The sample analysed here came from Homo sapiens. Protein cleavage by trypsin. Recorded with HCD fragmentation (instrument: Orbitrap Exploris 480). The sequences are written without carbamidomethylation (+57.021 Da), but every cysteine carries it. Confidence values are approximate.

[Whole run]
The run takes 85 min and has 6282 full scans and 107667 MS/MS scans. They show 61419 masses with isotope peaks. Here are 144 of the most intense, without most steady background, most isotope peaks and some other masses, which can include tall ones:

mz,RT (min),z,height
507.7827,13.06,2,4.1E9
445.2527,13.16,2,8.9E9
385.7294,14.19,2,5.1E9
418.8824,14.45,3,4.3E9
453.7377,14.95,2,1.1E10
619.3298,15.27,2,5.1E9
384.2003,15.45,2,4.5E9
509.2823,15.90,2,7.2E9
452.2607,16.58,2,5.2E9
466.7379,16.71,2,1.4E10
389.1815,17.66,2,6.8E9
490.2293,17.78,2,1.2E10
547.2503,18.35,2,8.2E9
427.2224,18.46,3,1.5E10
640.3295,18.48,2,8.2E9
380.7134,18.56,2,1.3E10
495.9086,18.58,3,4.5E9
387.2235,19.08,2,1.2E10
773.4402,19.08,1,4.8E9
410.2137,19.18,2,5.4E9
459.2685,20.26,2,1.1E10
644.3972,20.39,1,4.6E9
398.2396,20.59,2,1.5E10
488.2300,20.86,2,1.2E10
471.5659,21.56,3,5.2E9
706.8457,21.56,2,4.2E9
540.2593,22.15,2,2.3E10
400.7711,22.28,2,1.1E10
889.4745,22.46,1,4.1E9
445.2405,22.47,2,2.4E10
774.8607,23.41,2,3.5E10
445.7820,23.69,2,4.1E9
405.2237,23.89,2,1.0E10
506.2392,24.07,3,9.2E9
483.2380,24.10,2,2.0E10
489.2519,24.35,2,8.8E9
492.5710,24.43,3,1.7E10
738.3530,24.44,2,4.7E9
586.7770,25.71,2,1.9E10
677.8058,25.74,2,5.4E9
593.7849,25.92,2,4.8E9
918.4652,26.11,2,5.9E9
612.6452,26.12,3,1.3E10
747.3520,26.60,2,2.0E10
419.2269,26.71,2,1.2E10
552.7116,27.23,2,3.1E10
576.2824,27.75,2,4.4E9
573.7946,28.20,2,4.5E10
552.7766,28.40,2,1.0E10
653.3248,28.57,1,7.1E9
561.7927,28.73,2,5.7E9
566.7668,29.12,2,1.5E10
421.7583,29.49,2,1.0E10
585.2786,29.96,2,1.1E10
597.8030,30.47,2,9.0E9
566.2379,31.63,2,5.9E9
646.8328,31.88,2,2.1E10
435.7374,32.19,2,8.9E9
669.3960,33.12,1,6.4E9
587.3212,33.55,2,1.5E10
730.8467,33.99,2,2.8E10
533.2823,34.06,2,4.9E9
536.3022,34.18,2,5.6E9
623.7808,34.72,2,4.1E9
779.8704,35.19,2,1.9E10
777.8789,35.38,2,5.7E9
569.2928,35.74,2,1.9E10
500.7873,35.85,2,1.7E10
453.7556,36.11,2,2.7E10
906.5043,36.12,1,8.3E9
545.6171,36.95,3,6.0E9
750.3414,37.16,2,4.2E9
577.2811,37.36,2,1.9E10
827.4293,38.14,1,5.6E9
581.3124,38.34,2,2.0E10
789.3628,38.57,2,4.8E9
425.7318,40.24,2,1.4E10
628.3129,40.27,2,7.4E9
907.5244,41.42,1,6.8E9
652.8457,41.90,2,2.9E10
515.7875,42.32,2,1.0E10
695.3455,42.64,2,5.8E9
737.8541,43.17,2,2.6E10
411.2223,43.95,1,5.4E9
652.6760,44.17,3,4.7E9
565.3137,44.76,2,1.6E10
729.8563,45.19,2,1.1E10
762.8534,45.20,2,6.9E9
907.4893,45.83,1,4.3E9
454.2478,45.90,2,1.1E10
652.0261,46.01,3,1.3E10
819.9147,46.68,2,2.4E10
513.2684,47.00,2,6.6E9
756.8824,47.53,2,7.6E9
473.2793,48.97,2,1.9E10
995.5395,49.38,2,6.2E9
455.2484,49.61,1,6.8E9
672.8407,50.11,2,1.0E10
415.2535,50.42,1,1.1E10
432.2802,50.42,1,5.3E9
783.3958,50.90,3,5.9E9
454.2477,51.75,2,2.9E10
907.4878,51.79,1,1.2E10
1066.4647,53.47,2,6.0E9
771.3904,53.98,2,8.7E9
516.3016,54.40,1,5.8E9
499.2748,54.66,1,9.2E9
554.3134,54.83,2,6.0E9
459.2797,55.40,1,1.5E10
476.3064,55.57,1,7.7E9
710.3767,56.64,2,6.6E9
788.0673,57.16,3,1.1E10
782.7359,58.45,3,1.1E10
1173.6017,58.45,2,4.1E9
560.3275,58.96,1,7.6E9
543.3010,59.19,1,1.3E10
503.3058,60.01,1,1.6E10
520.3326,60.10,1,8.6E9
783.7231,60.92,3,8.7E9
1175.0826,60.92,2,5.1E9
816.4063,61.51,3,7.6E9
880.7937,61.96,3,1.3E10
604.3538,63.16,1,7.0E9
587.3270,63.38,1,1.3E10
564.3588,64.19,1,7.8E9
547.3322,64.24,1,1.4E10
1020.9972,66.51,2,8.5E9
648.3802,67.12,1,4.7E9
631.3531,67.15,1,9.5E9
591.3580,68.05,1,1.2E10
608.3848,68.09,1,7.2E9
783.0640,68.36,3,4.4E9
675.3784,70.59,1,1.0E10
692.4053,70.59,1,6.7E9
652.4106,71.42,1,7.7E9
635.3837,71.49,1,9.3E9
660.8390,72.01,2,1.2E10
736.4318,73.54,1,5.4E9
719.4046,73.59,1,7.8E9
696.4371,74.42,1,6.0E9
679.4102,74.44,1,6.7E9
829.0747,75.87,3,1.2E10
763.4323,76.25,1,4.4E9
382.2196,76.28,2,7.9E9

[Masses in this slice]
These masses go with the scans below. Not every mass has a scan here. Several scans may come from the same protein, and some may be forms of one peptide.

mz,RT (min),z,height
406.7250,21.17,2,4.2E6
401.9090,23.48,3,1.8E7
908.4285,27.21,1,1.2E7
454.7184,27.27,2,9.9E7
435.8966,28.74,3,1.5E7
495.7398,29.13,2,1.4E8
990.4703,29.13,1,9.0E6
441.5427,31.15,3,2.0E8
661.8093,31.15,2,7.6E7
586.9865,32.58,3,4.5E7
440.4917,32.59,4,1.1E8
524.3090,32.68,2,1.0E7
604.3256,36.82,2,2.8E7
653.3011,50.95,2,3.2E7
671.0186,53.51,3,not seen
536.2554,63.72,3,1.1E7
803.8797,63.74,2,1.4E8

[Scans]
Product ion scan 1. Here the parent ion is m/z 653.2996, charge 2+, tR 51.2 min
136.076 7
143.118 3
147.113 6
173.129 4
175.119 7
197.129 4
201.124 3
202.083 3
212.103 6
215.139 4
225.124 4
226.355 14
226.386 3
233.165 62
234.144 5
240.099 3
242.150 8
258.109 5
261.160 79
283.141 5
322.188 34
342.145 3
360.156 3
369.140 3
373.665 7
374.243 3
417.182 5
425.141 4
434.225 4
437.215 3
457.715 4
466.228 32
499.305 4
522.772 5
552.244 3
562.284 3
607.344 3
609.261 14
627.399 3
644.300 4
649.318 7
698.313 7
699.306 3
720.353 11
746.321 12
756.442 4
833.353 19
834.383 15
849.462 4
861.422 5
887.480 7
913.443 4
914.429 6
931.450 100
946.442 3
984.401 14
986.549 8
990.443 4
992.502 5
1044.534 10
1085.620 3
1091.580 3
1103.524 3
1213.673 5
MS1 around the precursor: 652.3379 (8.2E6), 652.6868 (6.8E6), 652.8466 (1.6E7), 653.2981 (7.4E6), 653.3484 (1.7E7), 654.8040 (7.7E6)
Suggested sequence: (pyro)-QTFLSHGDDFR (confidence 0.99)
From: Protein FAM83H (FAM83H, Q6ZRV2)
Identified fragments:
m/z 175.119: y1
m/z 322.188: y2
m/z 437.215: y3
m/z 552.244: y4
m/z 609.261: y5
m/z 746.321: y6
m/z 373.665: y6^2+
m/z 833.353: y7
m/z 417.182: y7^2+
m/z 946.442: y8
m/z 360.156: b3
m/z 984.401: b9
m/z 342.145: b3-H2O
m/z 644.300: prec-H2O^2+
m/z 425.141: int. HGDD

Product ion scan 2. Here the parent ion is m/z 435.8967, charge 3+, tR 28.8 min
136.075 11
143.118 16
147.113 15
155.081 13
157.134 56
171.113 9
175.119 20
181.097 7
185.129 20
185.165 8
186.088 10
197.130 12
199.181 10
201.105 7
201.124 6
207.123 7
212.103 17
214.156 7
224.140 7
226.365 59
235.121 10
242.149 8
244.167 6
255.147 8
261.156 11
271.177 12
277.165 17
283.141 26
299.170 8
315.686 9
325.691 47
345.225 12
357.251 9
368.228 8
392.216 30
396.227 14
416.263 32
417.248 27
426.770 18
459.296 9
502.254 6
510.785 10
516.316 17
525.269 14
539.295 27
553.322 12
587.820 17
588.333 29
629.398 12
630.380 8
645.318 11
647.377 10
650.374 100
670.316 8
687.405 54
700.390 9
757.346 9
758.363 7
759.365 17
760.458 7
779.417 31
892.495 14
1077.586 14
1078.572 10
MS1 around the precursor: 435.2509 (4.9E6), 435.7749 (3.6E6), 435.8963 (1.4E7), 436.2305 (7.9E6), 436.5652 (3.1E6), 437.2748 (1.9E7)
Suggested sequence: MPGGALEPHAGLR (confidence 0.99)
From: Protein FAM83H (FAM83H, Q6ZRV2)
Identified fragments:
m/z 175.119: y1
m/z 345.225: y3
m/z 416.263: y4
m/z 553.322: y5
m/z 277.165: y5^2+
m/z 650.374: y6
m/z 325.691: y6^2+
m/z 779.417: y7
m/z 892.495: y8
m/z 510.785: y10^2+
m/z 1077.586: y11
m/z 539.295: y11^2+
m/z 587.820: y12^2+
m/z 392.216: y12^3+
m/z 271.177: y2-NH3
m/z 201.105: a2
m/z 186.088: int. GGA
m/z 212.103: int. PGG
m/z 242.149: int. GAL
m/z 283.141: int. PGGA
m/z 299.170: int. GGAL
m/z 396.227: int. PGGAL
m/z 525.269: int. PGGALE

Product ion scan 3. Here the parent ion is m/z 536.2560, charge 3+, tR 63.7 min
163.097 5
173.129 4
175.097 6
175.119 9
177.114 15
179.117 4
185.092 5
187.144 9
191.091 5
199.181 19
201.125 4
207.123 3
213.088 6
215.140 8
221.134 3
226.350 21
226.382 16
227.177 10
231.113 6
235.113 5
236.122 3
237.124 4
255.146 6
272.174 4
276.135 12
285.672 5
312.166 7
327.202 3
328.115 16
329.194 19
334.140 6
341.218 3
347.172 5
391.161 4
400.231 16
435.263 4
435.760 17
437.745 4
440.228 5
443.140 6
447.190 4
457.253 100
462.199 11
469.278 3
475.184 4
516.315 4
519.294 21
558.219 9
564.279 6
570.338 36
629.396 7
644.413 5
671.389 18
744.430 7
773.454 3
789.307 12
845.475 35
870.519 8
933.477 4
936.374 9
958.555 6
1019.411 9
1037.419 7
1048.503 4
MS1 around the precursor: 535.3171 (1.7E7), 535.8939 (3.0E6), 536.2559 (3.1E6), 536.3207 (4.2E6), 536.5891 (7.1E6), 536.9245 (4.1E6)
Suggested sequence: AGFADPDDFTLGAGPR (confidence 0.99)
From: Protein FAM83H (FAM83H, Q6ZRV2)
Identified fragments:
m/z 175.119: y1
m/z 272.174: y2
m/z 329.194: y3
m/z 400.231: y4
m/z 457.253: y5
m/z 570.338: y6
m/z 285.672: y6^2+
m/z 671.389: y7
m/z 933.477: y9
m/z 1048.503: y10
m/z 276.135: b3
m/z 347.172: b4
m/z 462.199: b5
m/z 789.307: b8
m/z 936.374: b9
m/z 1037.419: b10
m/z 255.146: y2-NH3
m/z 312.166: y3-NH3
m/z 440.228: y5-NH3
m/z 564.279: y11-H2O^2+
m/z 1019.411: b10-H2O
m/z 185.092: int. DP-CO
m/z 187.144: int. TL-CO
m/z 213.088: int. DP
m/z 215.140: int. TL
m/z 328.115: int. DPD
m/z 334.140: int. FAD
m/z 391.161: int. GFAD
m/z 443.140: int. DPDD
m/z 475.184: int. PDDF

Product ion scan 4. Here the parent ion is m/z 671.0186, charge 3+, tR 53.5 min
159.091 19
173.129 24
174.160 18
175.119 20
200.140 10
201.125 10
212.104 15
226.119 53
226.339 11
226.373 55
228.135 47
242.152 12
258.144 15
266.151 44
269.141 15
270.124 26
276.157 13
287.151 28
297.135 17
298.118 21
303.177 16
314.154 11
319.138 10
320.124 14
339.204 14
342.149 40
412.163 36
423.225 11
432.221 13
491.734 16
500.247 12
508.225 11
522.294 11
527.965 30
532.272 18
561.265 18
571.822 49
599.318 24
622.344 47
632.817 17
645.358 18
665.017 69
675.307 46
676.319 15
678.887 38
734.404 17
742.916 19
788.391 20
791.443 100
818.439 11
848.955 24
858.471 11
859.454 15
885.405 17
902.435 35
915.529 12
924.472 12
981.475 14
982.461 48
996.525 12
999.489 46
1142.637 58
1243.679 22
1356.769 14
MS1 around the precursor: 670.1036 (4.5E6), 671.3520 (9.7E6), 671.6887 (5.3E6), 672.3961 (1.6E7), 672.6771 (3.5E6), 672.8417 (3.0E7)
Suggested sequence: QWDPQLTPARPQGLFEK (confidence 0.99)
From: Protein FAM83H (FAM83H, Q6ZRV2)
Identified fragments:
m/z 276.157: y2
m/z 423.225: y3
m/z 818.439: y7
m/z 1142.637: y10
m/z 571.822: y10^2+
m/z 1243.679: y11
m/z 622.344: y11^2+
m/z 1356.769: y12
m/z 678.887: y12^2+
m/z 742.916: y13^2+
m/z 791.443: y14^2+
m/z 527.965: y14^3+
m/z 848.955: y15^2+
m/z 258.144: y2-H2O
m/z 734.404: y13-NH3^2+
m/z 297.135: b2-H2O
m/z 298.118: b2-NH3
m/z 412.163: b3-H2O
m/z 859.454: b15-H2O^2+
m/z 287.151: a2
m/z 665.017: prec-H2O^3+
m/z 226.119: int. PQ
m/z 242.152: int. QL
m/z 339.204: int. PQL
m/z 159.091: immonium W

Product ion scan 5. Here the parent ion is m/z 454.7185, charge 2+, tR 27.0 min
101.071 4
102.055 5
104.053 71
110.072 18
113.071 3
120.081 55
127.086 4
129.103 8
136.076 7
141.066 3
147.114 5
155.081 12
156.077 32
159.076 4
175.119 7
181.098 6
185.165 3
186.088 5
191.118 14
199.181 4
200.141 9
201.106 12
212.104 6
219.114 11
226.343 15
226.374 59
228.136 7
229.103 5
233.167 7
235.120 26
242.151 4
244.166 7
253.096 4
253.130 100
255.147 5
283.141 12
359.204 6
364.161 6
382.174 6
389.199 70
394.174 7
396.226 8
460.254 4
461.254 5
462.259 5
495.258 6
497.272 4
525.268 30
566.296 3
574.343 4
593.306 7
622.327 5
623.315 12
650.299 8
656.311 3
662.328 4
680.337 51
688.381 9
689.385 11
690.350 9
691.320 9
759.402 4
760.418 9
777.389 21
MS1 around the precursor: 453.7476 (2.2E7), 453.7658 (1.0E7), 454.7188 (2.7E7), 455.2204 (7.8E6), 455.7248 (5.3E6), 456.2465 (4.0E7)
Relative to scan 2, this peptide measures about 397.25 Da lighter. Shifted by that mass: that scan's y5 to 156.077 (y1 here), y6 to 253.130 (y2 here), y7 to 382.174 (y3 here), y8 to 495.258 (y4 here), y11 to 680.337 (y7 here).
Suggested sequence: MPGGALEPH (confidence 0.99)
From: Protein FAM83H (FAM83H, Q6ZRV2)
Identified fragments:
m/z 156.077: y1
m/z 253.130: y2
m/z 382.174: y3
m/z 495.258: y4
m/z 566.296: y5
m/z 623.315: y6
m/z 680.337: y7
m/z 777.389: y8
m/z 389.199: y8^2+
m/z 229.103: b2
m/z 656.311: b7
m/z 235.120: y2-H2O
m/z 364.161: y3-H2O
m/z 662.328: y7-H2O
m/z 201.106: a2
m/z 127.086: int. PG-CO
m/z 155.081: int. PG
m/z 186.088: int. GGA
m/z 212.104: int. PGG
m/z 242.151: int. GAL
m/z 283.141: int. PGGA
m/z 396.226: int. PGGAL
m/z 525.268: int. PGGALE
m/z 102.055: immonium E
m/z 104.053: immonium M
m/z 110.072: immonium H

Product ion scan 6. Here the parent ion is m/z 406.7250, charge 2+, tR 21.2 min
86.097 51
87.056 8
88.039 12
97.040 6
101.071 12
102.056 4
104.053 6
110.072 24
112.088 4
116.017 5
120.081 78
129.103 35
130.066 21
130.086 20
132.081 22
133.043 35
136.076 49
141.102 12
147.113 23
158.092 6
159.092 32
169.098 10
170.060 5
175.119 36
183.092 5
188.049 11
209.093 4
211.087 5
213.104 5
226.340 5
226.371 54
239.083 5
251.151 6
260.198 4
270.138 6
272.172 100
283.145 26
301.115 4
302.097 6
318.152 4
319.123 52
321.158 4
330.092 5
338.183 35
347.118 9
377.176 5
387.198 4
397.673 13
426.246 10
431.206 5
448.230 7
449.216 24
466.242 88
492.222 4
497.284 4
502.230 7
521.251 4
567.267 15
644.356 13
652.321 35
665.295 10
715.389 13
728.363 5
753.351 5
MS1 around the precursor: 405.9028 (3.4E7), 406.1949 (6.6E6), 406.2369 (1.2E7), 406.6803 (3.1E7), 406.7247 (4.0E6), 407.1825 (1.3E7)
Suggested sequence: PAFAPGPR (confidence 0.99)
From: Protein FAM83H (FAM83H, Q6ZRV2)
Identified fragments:
m/z 175.119: y1
m/z 272.172: y2
m/z 426.246: y4
m/z 497.284: y5
m/z 644.356: y6
m/z 715.389: y7
m/z 169.098: b2
m/z 158.092: y1-NH3
m/z 466.242: b5-H2O
m/z 141.102: a2
m/z 112.088: immonium R-NH3
m/z 120.081: immonium F

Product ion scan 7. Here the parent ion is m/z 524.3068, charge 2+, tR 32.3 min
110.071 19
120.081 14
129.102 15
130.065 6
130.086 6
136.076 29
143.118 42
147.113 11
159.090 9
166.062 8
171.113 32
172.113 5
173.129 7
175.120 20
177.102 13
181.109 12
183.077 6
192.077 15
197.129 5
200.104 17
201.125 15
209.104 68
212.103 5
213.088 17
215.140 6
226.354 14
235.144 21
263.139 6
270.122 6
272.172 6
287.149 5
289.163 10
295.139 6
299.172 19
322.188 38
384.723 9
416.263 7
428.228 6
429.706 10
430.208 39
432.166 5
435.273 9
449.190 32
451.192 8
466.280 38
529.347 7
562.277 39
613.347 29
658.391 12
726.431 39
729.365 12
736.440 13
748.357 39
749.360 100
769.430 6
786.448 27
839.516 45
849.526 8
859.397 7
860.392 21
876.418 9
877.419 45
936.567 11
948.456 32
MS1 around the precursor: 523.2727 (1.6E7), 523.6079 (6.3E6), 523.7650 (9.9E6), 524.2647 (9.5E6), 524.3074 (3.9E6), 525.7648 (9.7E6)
Suggested sequence: AHLLFPPPR (confidence 0.99)
From: Protein FAM83H (FAM83H, Q6ZRV2)
Identified fragments:
m/z 175.120: y1
m/z 272.172: y2
m/z 466.280: y4
m/z 613.347: y5
m/z 726.431: y6
m/z 839.516: y7
m/z 209.104: b2
m/z 322.188: b3
m/z 435.273: b4
m/z 181.109: a2
m/z 110.071: immonium H
m/z 120.081: immonium F

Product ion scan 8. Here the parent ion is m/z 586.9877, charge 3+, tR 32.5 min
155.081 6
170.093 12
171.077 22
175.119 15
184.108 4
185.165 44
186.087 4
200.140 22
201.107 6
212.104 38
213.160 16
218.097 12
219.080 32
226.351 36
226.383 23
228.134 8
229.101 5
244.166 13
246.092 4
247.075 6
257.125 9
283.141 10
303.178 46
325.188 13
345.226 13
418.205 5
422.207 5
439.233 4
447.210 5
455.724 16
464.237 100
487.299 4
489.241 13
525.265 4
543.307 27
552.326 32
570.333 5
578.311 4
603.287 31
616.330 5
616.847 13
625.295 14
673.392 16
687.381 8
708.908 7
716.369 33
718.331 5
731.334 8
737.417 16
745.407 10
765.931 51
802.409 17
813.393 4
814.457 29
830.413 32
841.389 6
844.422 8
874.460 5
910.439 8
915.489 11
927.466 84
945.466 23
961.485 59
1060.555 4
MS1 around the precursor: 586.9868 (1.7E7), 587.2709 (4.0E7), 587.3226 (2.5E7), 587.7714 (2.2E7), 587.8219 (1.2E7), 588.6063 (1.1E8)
Relative to scan 2, the neutral mass is about 453.27 Da heavier. Recurring here: that scan's y1. Moved by the same mass, divided by the ion's charge: that scan's y6^2+ to 552.326 (y10^2+ here), y10^2+ to 737.417 (y14^2+ here), y11^2+ to 765.931 (y15^2+ here), y12^2+ to 814.457 (y16^2+ here), y12^3+ to 543.307 (y16^3+ here).
Suggested sequence: MPGGALEPHAGLRPLSR (confidence 0.99)
From: Protein FAM83H (FAM83H, Q6ZRV2)
Identified fragments:
m/z 175.119: y1
m/z 552.326: y10^2+
m/z 616.847: y11^2+
m/z 673.392: y12^2+
m/z 708.908: y13^2+
m/z 737.417: y14^2+
m/z 765.931: y15^2+
m/z 814.457: y16^2+
m/z 543.307: y16^3+
m/z 229.101: b2
m/z 228.134: y4-NH3^2+
m/z 201.107: a2
Looks chimeric with: LVSESSDVLPK (2+), giving b2 213.160, y2 244.166, b7 718.331, y7 745.407, y9 961.485, y10 1060.555

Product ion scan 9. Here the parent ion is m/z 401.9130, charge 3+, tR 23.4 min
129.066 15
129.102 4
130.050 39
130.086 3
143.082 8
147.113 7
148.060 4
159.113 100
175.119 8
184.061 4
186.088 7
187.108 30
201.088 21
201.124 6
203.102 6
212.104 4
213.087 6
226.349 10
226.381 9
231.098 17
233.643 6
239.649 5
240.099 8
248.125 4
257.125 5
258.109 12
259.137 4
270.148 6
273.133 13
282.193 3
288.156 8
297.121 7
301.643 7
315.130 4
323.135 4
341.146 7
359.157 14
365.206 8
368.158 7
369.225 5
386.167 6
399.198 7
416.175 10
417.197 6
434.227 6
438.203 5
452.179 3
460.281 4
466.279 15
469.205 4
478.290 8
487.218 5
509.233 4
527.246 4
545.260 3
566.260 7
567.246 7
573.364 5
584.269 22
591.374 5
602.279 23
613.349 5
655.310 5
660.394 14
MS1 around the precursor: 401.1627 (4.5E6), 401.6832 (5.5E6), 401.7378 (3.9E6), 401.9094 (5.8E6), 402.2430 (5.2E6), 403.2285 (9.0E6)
Compared with scan 7, the neutral mass is about 156.12 Da heavier. Shared peaks include scan 7's y1, y4 and y5.
Suggested sequence: RAHLLFPPPR (confidence 0.90)
From: Protein FAM83H (FAM83H, Q6ZRV2)
Identified fragments:
m/z 175.119: y1
m/z 369.225: y3
m/z 466.279: y4
m/z 233.643: y4^2+
m/z 613.349: y5
m/z 365.206: b3
m/z 478.290: b4
m/z 239.649: b4^2+
m/z 591.374: b5
m/z 460.281: b4-H2O
m/z 573.364: b5-H2O

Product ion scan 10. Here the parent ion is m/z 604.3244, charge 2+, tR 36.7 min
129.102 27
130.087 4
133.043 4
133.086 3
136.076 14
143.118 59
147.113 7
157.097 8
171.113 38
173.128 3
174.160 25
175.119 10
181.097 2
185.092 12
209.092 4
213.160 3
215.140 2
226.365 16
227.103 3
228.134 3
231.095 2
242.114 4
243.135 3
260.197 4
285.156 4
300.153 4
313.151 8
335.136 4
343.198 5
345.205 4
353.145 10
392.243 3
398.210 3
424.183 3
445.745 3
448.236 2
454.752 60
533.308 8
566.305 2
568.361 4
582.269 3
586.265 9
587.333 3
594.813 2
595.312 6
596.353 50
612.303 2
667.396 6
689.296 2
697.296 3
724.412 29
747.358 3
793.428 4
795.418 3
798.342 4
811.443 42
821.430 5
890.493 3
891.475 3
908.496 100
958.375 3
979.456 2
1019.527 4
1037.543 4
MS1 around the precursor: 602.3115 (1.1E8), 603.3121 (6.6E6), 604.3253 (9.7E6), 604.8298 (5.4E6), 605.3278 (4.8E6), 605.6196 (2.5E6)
Suggested sequence: GLEPSGAPRPNL (confidence 0.99)
From: Protein FAM83H (FAM83H, Q6ZRV2)
Identified fragments:
m/z 343.198: y3
m/z 596.353: y5
m/z 667.396: y6
m/z 724.412: y7
m/z 811.443: y8
m/z 908.496: y9
m/z 454.752: y9^2+
m/z 1037.543: y10
m/z 171.113: b2
m/z 300.153: b3
m/z 612.303: b7
m/z 228.134: y2-H2O
m/z 793.428: y8-H2O
m/z 890.493: y9-H2O
m/z 891.475: y9-NH3
m/z 445.745: y9-H2O^2+
m/z 1019.527: y10-H2O
m/z 143.118: a2
m/z 157.097: int. PS-CO
m/z 185.092: int. PS
m/z 209.092: int. EP-H2O
m/z 215.140: int. LE-CO
m/z 227.103: int. EP
m/z 242.114: int. PSG
m/z 243.135: int. LE
m/z 313.151: int. PSGA
m/z 566.305: int. PSGAPR

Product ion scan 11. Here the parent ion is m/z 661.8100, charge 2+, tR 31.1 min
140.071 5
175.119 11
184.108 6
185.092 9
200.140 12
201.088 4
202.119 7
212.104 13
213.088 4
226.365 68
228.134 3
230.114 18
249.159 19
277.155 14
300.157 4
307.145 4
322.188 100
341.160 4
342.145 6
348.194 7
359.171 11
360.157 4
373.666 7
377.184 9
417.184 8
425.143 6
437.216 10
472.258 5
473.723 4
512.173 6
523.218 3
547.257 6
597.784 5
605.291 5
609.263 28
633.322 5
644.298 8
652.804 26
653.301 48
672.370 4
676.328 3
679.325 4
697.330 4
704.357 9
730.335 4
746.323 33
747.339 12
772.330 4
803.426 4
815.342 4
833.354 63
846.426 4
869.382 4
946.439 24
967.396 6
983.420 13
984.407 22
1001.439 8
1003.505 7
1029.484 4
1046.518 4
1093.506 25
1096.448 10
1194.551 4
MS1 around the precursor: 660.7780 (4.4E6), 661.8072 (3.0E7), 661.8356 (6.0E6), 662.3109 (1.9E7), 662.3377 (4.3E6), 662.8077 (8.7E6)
Against scan 1, this peptide measures about 17.02 Da heavier. Shared peaks include scan 1's y2, y3, y5, y6, y6^2+, y7, y7^2+ and y8. Moved by the same mass: scan 1's b3 to 377.184, b9 to 1001.439.
Suggested sequence: QTFLSHGDDFR (confidence 0.99)
From: Protein FAM83H (FAM83H, Q6ZRV2)
Identified fragments:
m/z 175.119: y1
m/z 322.188: y2
m/z 437.216: y3
m/z 609.263: y5
m/z 746.323: y6
m/z 373.666: y6^2+
m/z 833.354: y7
m/z 417.184: y7^2+
m/z 946.439: y8
m/z 473.723: y8^2+
m/z 1093.506: y9
m/z 547.257: y9^2+
m/z 1194.551: y10
m/z 597.784: y10^2+
m/z 230.114: b2
m/z 377.184: b3
m/z 1001.439: b9
m/z 815.342: y7-H2O
m/z 212.104: b2-H2O
m/z 213.088: b2-NH3
m/z 359.171: b3-H2O
m/z 360.157: b3-NH3
m/z 472.258: b4-H2O
m/z 697.330: b6-NH3
m/z 869.382: b8-NH3
m/z 983.420: b9-H2O
m/z 984.407: b9-NH3
m/z 202.119: a2
m/z 652.804: prec-H2O^2+
m/z 653.301: prec-NH3^2+
m/z 348.194: int. FLS
m/z 425.143: int. HGDD

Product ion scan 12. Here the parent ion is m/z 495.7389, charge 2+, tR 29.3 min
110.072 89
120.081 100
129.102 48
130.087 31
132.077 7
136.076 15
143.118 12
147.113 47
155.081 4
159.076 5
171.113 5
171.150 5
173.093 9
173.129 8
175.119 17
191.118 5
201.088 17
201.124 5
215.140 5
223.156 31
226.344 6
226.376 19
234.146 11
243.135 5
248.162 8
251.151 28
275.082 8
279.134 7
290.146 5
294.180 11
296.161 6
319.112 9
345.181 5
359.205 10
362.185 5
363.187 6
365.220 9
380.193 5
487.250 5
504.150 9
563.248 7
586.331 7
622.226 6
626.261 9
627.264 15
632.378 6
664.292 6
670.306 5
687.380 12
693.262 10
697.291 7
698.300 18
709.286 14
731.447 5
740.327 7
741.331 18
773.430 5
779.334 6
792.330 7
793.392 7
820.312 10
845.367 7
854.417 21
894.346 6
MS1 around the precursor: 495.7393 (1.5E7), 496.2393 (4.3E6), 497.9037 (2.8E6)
Suggested sequence: HLEMDAFK (confidence 0.99)
From: Protein FAM83H (FAM83H, Q6ZRV2)
Identified fragments:
m/z 147.113: y1
m/z 294.180: y2
m/z 365.220: y3
m/z 740.327: y6
m/z 251.151: b2
m/z 380.193: b3
m/z 626.261: b5
m/z 697.291: b6
m/z 129.102: y1-H2O
m/z 130.087: y1-NH3
m/z 362.185: b3-H2O
m/z 223.156: a2
m/z 215.140: int. LE-CO
m/z 243.135: int. LE
m/z 110.072: immonium H
m/z 120.081: immonium F

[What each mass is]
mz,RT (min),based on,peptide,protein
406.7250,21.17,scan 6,PAFAPGPR,FAM83H
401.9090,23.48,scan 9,RAHLLFPPPR,FAM83H
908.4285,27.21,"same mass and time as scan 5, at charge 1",MPGGALEPH,FAM83H
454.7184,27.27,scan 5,MPGGALEPH,FAM83H
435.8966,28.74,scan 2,MPGGALEPHAGLR,FAM83H
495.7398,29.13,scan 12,HLEMDAFK,FAM83H
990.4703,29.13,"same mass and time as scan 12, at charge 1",HLEMDAFK,FAM83H
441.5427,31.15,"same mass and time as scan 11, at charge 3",QTFLSHGDDFR,FAM83H
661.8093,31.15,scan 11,QTFLSHGDDFR,FAM83H
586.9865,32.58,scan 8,MPGGALEPHAGLRPLSR,FAM83H
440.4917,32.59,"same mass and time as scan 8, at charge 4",MPGGALEPHAGLRPLSR,FAM83H
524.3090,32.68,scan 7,AHLLFPPPR,FAM83H
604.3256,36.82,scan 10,GLEPSGAPRPNL,FAM83H
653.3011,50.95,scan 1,(pyro)-QTFLSHGDDFR,FAM83H
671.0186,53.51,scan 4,QWDPQLTPARPQGLFEK,FAM83H
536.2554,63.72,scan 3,AGFADPDDFTLGAGPR,FAM83H
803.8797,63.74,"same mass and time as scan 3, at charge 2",AGFADPDDFTLGAGPR,FAM83H

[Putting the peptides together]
- Scans 1, 2, 3, 4, 5, 6, 7, 8, 9, 10, 11 and 12: 11 peptides of Protein FAM83H (FAM83H, Q6ZRV2). These scans cover residues 325-334, 362-378, 401-408, 432-442, 459-475, 481-496 and 525-544 of its 1179 residues.